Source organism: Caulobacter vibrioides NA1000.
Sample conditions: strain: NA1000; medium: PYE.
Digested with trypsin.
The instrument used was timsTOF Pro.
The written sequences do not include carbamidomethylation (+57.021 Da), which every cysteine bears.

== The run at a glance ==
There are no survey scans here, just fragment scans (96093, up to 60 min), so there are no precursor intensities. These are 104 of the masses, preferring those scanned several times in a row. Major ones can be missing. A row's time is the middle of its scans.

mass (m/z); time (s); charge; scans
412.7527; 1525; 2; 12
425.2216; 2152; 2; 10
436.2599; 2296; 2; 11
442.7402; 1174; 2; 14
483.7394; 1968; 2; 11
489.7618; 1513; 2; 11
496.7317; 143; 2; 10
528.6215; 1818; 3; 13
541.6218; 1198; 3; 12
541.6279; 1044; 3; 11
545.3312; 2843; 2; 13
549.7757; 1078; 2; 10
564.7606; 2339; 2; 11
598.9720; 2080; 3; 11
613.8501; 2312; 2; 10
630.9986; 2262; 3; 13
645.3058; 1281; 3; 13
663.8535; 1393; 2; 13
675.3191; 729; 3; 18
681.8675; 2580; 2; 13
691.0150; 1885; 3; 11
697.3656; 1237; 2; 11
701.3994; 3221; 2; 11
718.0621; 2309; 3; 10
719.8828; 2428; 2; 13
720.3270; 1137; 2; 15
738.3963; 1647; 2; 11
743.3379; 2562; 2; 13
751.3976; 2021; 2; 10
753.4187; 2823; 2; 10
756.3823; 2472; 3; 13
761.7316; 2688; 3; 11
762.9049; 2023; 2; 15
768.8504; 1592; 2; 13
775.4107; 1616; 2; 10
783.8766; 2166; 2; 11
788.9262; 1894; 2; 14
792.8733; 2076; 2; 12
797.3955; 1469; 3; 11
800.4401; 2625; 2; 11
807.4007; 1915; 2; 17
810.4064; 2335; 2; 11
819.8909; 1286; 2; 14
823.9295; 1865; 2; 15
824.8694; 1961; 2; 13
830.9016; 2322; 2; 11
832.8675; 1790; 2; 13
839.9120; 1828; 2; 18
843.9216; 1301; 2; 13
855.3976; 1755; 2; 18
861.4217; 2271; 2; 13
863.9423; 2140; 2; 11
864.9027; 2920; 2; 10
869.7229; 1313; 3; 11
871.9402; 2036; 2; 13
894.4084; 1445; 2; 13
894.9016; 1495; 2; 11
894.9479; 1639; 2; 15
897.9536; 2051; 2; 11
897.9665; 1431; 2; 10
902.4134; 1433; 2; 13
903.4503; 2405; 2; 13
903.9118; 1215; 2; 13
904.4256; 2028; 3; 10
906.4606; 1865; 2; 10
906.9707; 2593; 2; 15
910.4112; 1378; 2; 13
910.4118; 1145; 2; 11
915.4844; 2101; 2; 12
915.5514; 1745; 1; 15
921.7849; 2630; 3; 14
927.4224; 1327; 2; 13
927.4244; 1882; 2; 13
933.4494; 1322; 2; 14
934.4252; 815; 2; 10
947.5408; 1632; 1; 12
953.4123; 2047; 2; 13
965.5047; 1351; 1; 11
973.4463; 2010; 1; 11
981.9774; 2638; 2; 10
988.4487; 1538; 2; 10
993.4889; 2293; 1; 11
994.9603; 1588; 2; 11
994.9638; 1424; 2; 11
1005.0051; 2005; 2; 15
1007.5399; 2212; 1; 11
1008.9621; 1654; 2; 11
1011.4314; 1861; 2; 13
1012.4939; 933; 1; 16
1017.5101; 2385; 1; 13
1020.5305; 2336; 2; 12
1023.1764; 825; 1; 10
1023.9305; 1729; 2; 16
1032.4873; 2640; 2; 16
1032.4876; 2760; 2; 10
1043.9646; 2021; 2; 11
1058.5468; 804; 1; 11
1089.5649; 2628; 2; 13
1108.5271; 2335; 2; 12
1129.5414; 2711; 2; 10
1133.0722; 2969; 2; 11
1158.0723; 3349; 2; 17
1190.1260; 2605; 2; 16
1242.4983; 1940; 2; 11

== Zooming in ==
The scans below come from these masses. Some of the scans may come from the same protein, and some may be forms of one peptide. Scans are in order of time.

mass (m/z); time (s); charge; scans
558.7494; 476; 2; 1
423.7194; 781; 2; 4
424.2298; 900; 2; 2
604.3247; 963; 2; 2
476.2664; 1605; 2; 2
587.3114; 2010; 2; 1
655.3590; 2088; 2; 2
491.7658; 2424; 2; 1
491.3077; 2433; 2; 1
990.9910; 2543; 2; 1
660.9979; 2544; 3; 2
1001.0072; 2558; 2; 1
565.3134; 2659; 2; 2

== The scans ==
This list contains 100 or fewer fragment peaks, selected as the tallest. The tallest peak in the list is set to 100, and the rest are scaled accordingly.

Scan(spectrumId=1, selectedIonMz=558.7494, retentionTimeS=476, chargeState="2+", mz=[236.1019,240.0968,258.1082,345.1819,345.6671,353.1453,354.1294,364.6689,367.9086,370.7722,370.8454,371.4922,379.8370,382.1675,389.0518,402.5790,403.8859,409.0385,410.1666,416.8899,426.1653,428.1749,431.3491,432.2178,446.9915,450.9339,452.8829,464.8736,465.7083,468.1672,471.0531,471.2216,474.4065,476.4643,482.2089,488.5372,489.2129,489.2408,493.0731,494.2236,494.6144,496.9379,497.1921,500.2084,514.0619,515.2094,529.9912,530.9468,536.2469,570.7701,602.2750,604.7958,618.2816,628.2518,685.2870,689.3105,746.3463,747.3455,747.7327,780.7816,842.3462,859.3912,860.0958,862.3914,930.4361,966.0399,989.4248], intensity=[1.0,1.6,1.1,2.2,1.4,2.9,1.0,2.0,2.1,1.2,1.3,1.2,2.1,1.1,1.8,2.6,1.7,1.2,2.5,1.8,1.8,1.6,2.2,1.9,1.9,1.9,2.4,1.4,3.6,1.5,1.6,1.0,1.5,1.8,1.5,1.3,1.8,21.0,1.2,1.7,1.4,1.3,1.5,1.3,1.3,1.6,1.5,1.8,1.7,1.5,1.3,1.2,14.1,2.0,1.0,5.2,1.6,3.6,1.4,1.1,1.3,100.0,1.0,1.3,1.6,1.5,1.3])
Annotation:
- 859.3912: y7
- 930.4361: y8 +A
- 494.2236: y9^2+ +G
- 258.1082: b3 +EGA
- 240.0968: b3-H2O
- 685.2870: int(PDPEVM(+15.99))
Plausible peptides:
1. EGAPDPEVM(+15.99)R: 40%
Protein: Conserved transmembrane protein (CCNA_02680, A0A0H3C9N7), if the peptide is right

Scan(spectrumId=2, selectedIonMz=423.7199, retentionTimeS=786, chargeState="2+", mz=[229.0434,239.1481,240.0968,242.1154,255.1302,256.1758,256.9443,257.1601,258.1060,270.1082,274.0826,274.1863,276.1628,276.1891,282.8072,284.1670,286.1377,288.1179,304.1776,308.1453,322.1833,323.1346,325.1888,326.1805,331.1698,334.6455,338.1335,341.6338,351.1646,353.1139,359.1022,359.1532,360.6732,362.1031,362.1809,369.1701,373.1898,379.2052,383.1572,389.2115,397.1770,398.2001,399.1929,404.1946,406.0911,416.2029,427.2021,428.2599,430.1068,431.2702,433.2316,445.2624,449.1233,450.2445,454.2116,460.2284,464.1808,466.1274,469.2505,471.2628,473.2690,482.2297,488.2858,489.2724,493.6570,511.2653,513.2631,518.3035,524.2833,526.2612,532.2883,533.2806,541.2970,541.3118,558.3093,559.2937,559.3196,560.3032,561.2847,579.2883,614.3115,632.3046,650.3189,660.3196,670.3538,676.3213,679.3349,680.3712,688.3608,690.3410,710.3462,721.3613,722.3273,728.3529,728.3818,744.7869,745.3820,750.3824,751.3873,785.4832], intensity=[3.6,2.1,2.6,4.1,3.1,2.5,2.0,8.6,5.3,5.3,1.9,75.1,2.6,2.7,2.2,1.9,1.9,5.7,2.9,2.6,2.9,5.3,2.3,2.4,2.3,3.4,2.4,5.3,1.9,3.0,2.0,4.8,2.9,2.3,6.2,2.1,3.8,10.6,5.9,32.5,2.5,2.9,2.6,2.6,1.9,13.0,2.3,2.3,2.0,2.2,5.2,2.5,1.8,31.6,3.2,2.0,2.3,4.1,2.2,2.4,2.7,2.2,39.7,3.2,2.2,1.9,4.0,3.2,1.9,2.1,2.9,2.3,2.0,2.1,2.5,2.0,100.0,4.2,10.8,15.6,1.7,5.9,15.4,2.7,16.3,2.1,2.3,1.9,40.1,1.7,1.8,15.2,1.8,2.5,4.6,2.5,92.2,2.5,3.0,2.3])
Annotation:
- 274.1863: y2 +VR
- 389.2115: y3 +D
- 488.2858: y4 +V
- 559.3196: y5 +A
- 688.3608: y6 +E
- 745.3820: y7 +G
- 373.1898: y7^2+
- 288.1179: b3 +TGE
- 359.1532: b4 +A
- 256.1758: y2-H2O
- 257.1601: y2-NH3
- 471.2628: y4-NH3
- 541.3118: y5-H2O
- 670.3538: y6-H2O
- 728.3529: y7-NH3
- 270.1082: b3-H2O
- 240.0968: int(GEA-H2O)
- 258.1060: int(GEA)
- 286.1377: int(AVD)
Plausible peptides:
1. TGEAVDVR: 99%
Protein: Integration host factor subunit beta (ihfB, B8H6A5)

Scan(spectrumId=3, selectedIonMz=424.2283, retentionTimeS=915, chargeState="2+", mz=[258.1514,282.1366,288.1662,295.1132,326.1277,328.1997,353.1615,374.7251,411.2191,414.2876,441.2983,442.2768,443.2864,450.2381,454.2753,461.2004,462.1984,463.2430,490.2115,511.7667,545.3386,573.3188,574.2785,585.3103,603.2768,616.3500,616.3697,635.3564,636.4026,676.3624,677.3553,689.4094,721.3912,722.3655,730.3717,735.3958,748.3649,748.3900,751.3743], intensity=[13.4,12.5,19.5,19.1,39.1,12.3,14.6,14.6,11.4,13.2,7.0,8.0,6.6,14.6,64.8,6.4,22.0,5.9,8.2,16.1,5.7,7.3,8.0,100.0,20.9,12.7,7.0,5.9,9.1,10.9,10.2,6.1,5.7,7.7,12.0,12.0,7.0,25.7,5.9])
Annotation:
- 454.2753: y4
- 585.3103: y5 +M
- 748.3900: y6 +Y
- 326.1277: int(MGH)
Plausible peptides:
1. VYMGHLK: 90%
Protein: Glucosyltransferase (CCNA_00501, A0A0H3C602)

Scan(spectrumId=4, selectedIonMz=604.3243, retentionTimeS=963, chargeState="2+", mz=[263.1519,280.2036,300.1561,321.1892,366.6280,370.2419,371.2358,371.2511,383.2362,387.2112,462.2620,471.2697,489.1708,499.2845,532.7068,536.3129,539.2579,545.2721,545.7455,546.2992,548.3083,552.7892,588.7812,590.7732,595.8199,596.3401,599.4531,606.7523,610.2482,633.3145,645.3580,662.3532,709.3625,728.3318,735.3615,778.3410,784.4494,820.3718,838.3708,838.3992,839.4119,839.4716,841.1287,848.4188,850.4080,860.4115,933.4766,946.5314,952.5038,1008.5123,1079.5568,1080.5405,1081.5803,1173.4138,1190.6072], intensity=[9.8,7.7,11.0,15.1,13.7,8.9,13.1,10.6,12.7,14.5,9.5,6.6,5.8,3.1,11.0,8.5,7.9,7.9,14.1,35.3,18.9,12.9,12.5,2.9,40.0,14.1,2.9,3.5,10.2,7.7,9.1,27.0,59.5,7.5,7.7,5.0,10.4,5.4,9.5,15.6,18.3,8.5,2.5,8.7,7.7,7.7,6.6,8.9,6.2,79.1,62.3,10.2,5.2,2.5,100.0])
Annotation:
- 546.2992: y5
- 709.3625: y6 +Y
- 838.3992: y7 +E
- 1008.5123: y9 +GL
- 1079.5568: y10 +A
- 370.2419: b4
- 499.2845: b5 +E
- 662.3532: b6 +Y
- 471.2697: y4-H2O
- 933.4766: y8-H2O
- 595.8199: prec-NH3^2+
- 300.1561: int(GLE)
Plausible peptides:
1. KAGLEYGQVSR: 99%
Protein: GumN superfamily protein (CCNA_00733, A0A0H3C5F2)

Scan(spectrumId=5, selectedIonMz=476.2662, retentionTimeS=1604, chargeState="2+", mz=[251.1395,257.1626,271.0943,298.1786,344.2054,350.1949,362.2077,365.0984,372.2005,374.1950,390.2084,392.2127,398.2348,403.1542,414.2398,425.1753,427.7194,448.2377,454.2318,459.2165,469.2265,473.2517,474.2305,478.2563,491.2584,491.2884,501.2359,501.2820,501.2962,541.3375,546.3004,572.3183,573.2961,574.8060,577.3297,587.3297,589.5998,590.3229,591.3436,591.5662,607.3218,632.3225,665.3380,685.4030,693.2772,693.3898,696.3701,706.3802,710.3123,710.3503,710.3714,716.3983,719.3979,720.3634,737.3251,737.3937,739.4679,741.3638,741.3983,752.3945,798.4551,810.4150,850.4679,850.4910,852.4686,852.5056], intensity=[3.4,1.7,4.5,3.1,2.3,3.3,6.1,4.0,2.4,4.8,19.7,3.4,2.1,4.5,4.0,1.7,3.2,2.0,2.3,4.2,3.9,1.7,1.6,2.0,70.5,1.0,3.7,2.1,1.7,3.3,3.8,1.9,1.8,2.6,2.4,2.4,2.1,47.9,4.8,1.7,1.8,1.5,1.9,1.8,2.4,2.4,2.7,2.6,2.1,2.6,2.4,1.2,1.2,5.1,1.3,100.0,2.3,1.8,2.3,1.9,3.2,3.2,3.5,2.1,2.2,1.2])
Annotation:
- 390.2084: y4
- 491.2584: y5 +T
- 590.3229: y6 +V
- 737.3937: y7 +F
- 850.4679: y8 +L
- 362.2077: b3 +TLF
- 372.2005: y4-H2O
- 473.2517: y5-H2O
- 474.2305: y5-NH3
- 572.3183: y6-H2O
- 573.2961: y6-NH3
- 720.3634: y7-NH3
Plausible peptides:
1. TLFVTGASR: 99%
Protein: Short chain dehydrogenase (CCNA_00405, A0A0H3C4I2)

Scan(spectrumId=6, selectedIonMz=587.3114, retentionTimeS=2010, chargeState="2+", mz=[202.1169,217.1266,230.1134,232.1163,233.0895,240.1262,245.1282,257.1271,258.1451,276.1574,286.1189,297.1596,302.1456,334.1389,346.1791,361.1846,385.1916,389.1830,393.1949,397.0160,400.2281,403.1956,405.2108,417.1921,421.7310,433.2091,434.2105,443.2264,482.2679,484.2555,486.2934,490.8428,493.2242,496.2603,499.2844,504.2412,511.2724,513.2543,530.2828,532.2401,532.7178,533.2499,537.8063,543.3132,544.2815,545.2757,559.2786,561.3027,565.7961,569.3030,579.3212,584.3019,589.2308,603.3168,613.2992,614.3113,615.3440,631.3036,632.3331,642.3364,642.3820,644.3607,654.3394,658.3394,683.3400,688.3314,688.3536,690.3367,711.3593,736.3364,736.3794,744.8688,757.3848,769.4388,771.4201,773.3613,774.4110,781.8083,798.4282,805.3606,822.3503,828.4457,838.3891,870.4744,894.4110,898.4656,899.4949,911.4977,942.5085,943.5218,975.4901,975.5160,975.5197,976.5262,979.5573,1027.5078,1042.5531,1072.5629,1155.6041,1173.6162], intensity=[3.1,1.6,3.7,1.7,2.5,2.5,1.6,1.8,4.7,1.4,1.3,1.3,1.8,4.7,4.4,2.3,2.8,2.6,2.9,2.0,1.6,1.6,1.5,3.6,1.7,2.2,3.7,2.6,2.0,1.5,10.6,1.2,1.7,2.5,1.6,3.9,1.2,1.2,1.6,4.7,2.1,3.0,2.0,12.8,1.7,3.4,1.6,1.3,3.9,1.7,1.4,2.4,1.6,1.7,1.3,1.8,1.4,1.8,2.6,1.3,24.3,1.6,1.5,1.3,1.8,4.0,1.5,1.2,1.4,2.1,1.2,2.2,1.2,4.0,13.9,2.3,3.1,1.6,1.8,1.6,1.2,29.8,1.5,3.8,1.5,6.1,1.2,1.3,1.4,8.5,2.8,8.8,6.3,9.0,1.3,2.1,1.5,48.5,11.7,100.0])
Annotation:
- 276.1574: y2 +EK
- 486.2934: y4 +PL
- 543.3132: y5 +G
- 642.3820: y6 +V
- 771.4201: y7 +E
- 828.4457: y8 +G
- 975.5160: y9 +F
- 1072.5629: y10 +P
- 346.1791: b3 +TPF
- 403.1956: b4 +G
- 532.2401: b5 +E
- 631.3036: b6 +V
- 688.3314: b7 +G
- 898.4656: b9 +PL
- 1027.5078: b10 +E
- 258.1451: y2-H2O
- 385.1916: b4-H2O
- 613.2992: b6-H2O
- 504.2412: a5
- 603.3168: a6
- 870.4744: a9
- 1173.6162: prec
- 334.1389: int(FGE)
- 433.2091: int(FGEV)
- 976.5262: y9 M+1
Plausible peptides:
1. TPFGEVGPLEK: 99%
Protein: Glycerophosphoryl diester phosphodiesterase (CCNA_02240, A0A0H3C9X0)

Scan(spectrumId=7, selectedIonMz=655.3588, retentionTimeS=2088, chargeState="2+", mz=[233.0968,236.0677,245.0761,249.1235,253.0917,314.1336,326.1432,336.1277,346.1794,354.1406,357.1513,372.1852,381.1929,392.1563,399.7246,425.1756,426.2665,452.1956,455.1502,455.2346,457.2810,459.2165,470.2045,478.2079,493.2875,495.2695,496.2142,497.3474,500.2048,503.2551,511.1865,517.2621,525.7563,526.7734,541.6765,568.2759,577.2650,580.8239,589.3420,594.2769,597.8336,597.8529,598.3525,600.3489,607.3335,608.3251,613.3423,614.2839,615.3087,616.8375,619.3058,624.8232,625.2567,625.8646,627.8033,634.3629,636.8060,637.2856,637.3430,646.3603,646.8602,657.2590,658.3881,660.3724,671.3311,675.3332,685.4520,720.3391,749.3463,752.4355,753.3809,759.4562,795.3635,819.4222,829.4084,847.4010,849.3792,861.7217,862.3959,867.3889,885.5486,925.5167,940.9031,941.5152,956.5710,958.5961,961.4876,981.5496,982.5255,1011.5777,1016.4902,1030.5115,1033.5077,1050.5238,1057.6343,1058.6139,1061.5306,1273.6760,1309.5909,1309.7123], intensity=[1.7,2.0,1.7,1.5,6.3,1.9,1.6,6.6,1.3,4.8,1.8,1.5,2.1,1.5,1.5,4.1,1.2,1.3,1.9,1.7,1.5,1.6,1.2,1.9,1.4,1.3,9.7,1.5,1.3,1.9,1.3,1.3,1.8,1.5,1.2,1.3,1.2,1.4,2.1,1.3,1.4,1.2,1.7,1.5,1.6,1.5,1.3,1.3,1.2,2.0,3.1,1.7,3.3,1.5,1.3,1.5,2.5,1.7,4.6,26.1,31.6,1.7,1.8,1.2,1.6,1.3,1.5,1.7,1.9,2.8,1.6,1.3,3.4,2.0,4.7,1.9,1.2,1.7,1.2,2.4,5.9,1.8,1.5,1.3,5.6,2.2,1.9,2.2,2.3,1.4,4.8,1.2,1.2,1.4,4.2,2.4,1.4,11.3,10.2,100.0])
Annotation:
- 685.4520: y7
- 885.5486: y9 +AE
- 956.5710: y10 +A
- 1057.6343: y11 +T
- 597.8529: y12^2+ +H
- 253.0917: b2 +DH
- 354.1406: b3 +T
- 425.1756: b4 +A
- 496.2142: b5 +A
- 625.2567: b6 +E
- 795.3635: b8 +LG
- 1050.5238: b11 +ALA
- 525.7563: b11^2+
- 589.3420: y12-NH3^2+
- 336.1277: b3-H2O
- 478.2079: b5-H2O
- 720.3391: b7-H2O
- 961.4876: b10-H2O
- 326.1432: a3
- 646.3603: prec-H2O^2+
- 1309.7123: prec
- 598.3525: y12^2+ M+1
- 646.8602: prec-H2O^2+ M+1
Plausible peptides:
1. DHTAAELGALALK: 99%
Protein: Glycerophosphoryl diester phosphodiesterase (CCNA_02240, A0A0H3C9X0)

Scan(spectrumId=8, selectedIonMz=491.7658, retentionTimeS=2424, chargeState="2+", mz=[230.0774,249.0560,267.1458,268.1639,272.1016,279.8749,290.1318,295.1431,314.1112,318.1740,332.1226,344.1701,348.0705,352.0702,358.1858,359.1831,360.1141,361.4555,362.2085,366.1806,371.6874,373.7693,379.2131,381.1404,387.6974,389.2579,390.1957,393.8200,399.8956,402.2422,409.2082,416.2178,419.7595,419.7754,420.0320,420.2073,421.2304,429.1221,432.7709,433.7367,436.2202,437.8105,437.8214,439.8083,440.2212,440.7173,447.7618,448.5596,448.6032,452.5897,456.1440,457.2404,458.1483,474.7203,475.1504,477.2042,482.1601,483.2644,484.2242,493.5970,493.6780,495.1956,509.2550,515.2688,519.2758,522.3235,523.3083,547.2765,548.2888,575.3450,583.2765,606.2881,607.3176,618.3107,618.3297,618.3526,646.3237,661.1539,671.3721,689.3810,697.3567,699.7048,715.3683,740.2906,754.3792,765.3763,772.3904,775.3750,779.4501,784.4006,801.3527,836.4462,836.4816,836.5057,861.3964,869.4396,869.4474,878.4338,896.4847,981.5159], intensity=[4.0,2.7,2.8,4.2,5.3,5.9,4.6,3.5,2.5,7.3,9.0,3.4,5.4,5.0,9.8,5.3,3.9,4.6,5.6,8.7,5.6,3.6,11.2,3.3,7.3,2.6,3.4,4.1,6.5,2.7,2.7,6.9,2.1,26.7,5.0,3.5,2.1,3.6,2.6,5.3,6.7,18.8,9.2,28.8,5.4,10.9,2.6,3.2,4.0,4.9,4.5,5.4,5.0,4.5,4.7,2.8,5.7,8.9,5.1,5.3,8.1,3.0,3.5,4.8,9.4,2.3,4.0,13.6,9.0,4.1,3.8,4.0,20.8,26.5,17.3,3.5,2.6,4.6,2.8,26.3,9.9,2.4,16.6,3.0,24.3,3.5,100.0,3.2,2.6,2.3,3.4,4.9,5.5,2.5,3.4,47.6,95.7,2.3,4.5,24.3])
Annotation:
- 547.2765: y3 +WWR
- 618.3107: y4 +A
- 715.3683: y5 +P
- 358.1858: y5^2+
- 772.3904: y6 +G
- 869.4396: y7 +P
- 268.1639: b3 +LPG
- 344.1701: y2-NH3
Plausible peptides:
1. LPGPAWWR: 99%
Protein: GumN superfamily protein (CCNA_00733, A0A0H3C5F2)

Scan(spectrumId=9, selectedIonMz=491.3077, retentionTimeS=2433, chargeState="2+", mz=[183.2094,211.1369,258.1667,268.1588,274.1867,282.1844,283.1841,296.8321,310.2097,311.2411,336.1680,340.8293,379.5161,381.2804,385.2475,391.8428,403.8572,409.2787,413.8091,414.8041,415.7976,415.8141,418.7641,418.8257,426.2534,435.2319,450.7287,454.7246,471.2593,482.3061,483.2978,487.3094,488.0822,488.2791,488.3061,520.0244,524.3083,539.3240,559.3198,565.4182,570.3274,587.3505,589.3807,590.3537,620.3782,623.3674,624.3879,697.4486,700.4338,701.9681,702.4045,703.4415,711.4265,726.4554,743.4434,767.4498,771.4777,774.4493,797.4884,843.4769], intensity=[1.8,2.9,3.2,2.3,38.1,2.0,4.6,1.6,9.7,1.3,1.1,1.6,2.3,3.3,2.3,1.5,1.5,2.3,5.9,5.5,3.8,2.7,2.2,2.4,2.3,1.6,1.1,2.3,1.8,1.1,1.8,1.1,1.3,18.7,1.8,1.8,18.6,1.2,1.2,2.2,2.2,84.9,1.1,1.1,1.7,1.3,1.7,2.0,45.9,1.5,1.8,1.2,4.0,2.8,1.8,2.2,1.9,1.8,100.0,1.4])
Annotation:
- 274.1867: y2 +VR
- 488.2791: y4 +VD
- 587.3505: y5 +V
- 700.4338: y6 +L
- 797.4884: y7 +P
- 282.1844: b3 +ALP
- 471.2593: y4-NH3
- 570.3274: y5-NH3
- 482.3061: prec-H2O^2+
- 310.2097: int(PLV)
- 409.2787: int(PLVV)
- 524.3083: int(PLVVD)
Plausible peptides:
1. ALPLVVDVR: 99%
Protein: Short chain dehydrogenase (CCNA_00405, A0A0H3C4I2)

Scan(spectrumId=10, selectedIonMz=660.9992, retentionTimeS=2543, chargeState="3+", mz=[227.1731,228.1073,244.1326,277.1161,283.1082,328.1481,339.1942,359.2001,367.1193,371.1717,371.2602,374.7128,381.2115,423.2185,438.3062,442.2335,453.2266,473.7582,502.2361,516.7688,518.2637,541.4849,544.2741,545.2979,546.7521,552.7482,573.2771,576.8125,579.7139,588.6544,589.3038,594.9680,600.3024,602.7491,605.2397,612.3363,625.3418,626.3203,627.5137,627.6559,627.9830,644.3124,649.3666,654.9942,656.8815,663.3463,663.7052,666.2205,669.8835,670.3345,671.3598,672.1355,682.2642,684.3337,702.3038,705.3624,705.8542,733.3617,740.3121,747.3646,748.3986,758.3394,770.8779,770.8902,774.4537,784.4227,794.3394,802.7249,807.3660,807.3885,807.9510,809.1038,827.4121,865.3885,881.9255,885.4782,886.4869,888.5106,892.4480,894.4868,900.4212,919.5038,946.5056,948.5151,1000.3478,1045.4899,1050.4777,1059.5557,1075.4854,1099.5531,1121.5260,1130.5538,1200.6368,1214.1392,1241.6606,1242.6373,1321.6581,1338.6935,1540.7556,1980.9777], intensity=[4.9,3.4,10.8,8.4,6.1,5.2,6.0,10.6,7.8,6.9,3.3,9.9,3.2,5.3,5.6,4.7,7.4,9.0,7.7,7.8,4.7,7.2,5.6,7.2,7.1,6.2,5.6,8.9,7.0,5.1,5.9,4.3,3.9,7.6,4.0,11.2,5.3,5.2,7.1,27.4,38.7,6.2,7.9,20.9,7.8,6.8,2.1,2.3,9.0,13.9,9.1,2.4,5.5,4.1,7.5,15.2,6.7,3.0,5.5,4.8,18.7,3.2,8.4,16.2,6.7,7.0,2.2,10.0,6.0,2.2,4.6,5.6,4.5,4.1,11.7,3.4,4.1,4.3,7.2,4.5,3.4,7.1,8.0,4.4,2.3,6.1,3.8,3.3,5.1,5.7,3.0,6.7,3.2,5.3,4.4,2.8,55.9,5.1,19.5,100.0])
Annotation:
- 359.2001: y3 +PSR
- 748.3986: y6 +FNK
- 374.7128: y6^2+
- 576.8125: y10^2+
- 612.3363: y11^2+ +A
- 1338.6935: y12 +D
- 705.3624: y13^2+ +A
- 1540.7556: y14 +M
- 770.8779: y14^2+
- 827.4121: y15^2+ +I
- 594.9680: y16^3+ +E
- 328.1481: b3 +TPE
- 758.3394: b7
- 900.4212: b9 +AA
- 1321.6581: y12-NH3
- 423.2185: b4-H2O
- 654.9942: prec-H2O^3+
- 1980.9777: prec
Plausible peptides:
1. TPEIMADAAYGIFNKPSR: 99%
Protein: Short chain dehydrogenase (CCNA_00405, A0A0H3C4I2)

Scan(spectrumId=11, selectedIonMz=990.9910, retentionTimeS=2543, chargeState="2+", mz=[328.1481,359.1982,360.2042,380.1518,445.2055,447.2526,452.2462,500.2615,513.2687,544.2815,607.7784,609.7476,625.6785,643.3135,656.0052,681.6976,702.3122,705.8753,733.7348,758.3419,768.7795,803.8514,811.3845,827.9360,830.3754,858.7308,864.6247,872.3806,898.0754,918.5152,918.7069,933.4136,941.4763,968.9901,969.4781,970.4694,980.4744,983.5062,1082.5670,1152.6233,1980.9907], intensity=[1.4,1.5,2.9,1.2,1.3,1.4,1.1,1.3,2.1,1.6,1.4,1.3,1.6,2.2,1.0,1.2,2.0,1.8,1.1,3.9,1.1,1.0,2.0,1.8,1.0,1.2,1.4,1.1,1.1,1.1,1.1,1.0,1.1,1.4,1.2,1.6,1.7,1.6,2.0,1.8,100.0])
The same neutral mass as scan 10, at another charge and at about the same time. The peaks in common include that scan's b3, b7 and y3.
Annotation:
- 359.1982: y3 +PSR
- 918.5152: y8
- 1152.6233: y10 +AY
- 328.1481: b3 +TPE
- 643.3135: b6 +IMA
- 758.3419: b7 +D
- 1980.9907: prec
Plausible peptides:
1. TPEIMADAAYGIFNKPSR: 90%
Protein: Short chain dehydrogenase (CCNA_00405, A0A0H3C4I2)

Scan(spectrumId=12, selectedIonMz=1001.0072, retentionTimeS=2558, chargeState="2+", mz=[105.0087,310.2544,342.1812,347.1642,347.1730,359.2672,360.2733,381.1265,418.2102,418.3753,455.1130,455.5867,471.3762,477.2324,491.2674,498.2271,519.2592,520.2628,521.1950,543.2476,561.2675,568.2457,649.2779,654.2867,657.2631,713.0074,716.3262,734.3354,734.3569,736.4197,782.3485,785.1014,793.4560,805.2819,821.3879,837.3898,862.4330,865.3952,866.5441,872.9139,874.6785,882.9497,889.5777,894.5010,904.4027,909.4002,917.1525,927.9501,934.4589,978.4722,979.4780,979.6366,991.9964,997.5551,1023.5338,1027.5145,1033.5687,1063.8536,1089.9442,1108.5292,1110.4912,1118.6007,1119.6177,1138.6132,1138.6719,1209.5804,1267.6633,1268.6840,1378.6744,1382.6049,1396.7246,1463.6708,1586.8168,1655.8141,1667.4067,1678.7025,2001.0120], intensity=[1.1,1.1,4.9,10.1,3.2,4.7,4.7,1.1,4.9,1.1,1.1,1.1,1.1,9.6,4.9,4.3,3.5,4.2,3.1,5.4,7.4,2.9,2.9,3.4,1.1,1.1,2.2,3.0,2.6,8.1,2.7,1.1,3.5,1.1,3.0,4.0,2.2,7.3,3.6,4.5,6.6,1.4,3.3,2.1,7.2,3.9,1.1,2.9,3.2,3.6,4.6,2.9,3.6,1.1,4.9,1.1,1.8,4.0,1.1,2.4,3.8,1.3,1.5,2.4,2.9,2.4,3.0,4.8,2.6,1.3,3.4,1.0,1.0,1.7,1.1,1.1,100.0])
Annotation:
- 359.2672: y3 +VIK
- 736.4197: y6 +DYV
- 793.4560: y7 +G
- 894.5010: y8 +T
- 1023.5338: y9 +E
- 1267.6633: y11 +ML
- 347.1730: b3 +FAQ
- 418.2102: b4 +A
- 519.2592: b5 +T
- 734.3569: b7 +SQ
- 865.3952: b8 +M
- 978.4722: b9 +L
- 1118.6007: y10-H2O
- 1119.6177: y10-NH3
- 1378.6744: y12-NH3
- 882.9497: y16-H2O^2+
- 716.3262: b7-H2O
- 491.2674: a5
- 991.9964: prec-H2O^2+
- 2001.0120: prec
Plausible peptides:
1. FAQATSQMLETGDYVVIK: 90%
2. FAQATSQMIETGDYVVIK: 5%
These differ only by I and L, which have the same mass.
Protein: Glucosyltransferase (CCNA_00501, A0A0H3C602)

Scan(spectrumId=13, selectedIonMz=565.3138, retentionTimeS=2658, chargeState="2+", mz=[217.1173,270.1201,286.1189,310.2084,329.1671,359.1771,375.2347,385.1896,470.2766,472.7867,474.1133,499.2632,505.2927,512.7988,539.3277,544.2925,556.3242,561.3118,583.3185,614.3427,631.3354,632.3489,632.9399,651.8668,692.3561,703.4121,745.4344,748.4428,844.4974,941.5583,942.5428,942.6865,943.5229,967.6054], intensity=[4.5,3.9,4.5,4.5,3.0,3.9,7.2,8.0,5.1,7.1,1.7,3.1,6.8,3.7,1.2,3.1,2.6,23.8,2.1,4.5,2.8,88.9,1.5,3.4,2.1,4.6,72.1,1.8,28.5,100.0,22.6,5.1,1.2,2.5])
Annotation:
- 375.2347: y3 +TVR
- 561.3118: y4 +W
- 632.3489: y5 +A
- 745.4344: y6 +I
- 844.4974: y7 +V
- 941.5583: y8 +P
- 286.1189: b3 +GMP
- 385.1896: b4 +V
- 544.2925: y4-NH3
- 614.3427: y5-H2O
- 470.2766: int(VIAW)
Plausible peptides:
1. GMPVIAWTVR: 99%
Protein: Glycerophosphoryl diester phosphodiesterase (CCNA_02240, A0A0H3C9X0)

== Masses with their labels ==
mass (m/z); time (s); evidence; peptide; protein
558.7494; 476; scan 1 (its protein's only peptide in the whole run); EGAPDPEVM(+15.99)R (only a guess); Conserved transmembrane protein (A0A0H3C9N7), if the peptide is right (rests on one peptide)
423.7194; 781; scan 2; TGEAVDVR; ihfB
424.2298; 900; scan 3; VYMGHLK; Glucosyltransferase (A0A0H3C602)
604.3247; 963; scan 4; KAGLEYGQVSR; GumN superfamily protein (A0A0H3C5F2)
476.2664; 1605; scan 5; TLFVTGASR; Short chain dehydrogenase (A0A0H3C4I2)
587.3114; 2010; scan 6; TPFGEVGPLEK; Glycerophosphoryl diester phosphodiesterase (A0A0H3C9X0)
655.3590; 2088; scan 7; DHTAAELGALALK; Glycerophosphoryl diester phosphodiesterase (A0A0H3C9X0)
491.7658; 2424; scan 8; LPGPAWWR; GumN superfamily protein (A0A0H3C5F2)
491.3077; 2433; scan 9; ALPLVVDVR; Short chain dehydrogenase (A0A0H3C4I2)
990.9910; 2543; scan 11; TPEIMADAAYGIFNKPSR; Short chain dehydrogenase (A0A0H3C4I2)
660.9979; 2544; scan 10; TPEIMADAAYGIFNKPSR; Short chain dehydrogenase (A0A0H3C4I2)
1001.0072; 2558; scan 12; FAQATSQMLETGDYVVIK; Glucosyltransferase (A0A0H3C602)
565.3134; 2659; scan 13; GMPVIAWTVR; Glycerophosphoryl diester phosphodiesterase (A0A0H3C9X0)

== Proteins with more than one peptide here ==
- Scans 3 and 12: 2 peptides of Glucosyltransferase (CCNA_00501, A0A0H3C602). These scans cover residues 45-62 and 165-171 of its 559 residues.
- Scans 4 and 8: 2 peptides of GumN superfamily protein (CCNA_00733, A0A0H3C5F2). These scans cover residues 40-47 and 159-169 of its 312 residues.
- Scans 5, 9, 10 and 11: 3 peptides of Short chain dehydrogenase (CCNA_00405, A0A0H3C4I2). These scans cover residues 7-15, 63-71 and 217-234 of its 285 residues.
- Scans 6, 7 and 13: 3 peptides of Glycerophosphoryl diester phosphodiesterase (CCNA_02240, A0A0H3C9X0). These scans cover residues 85-97, 125-135 and 226-235 of its 257 residues.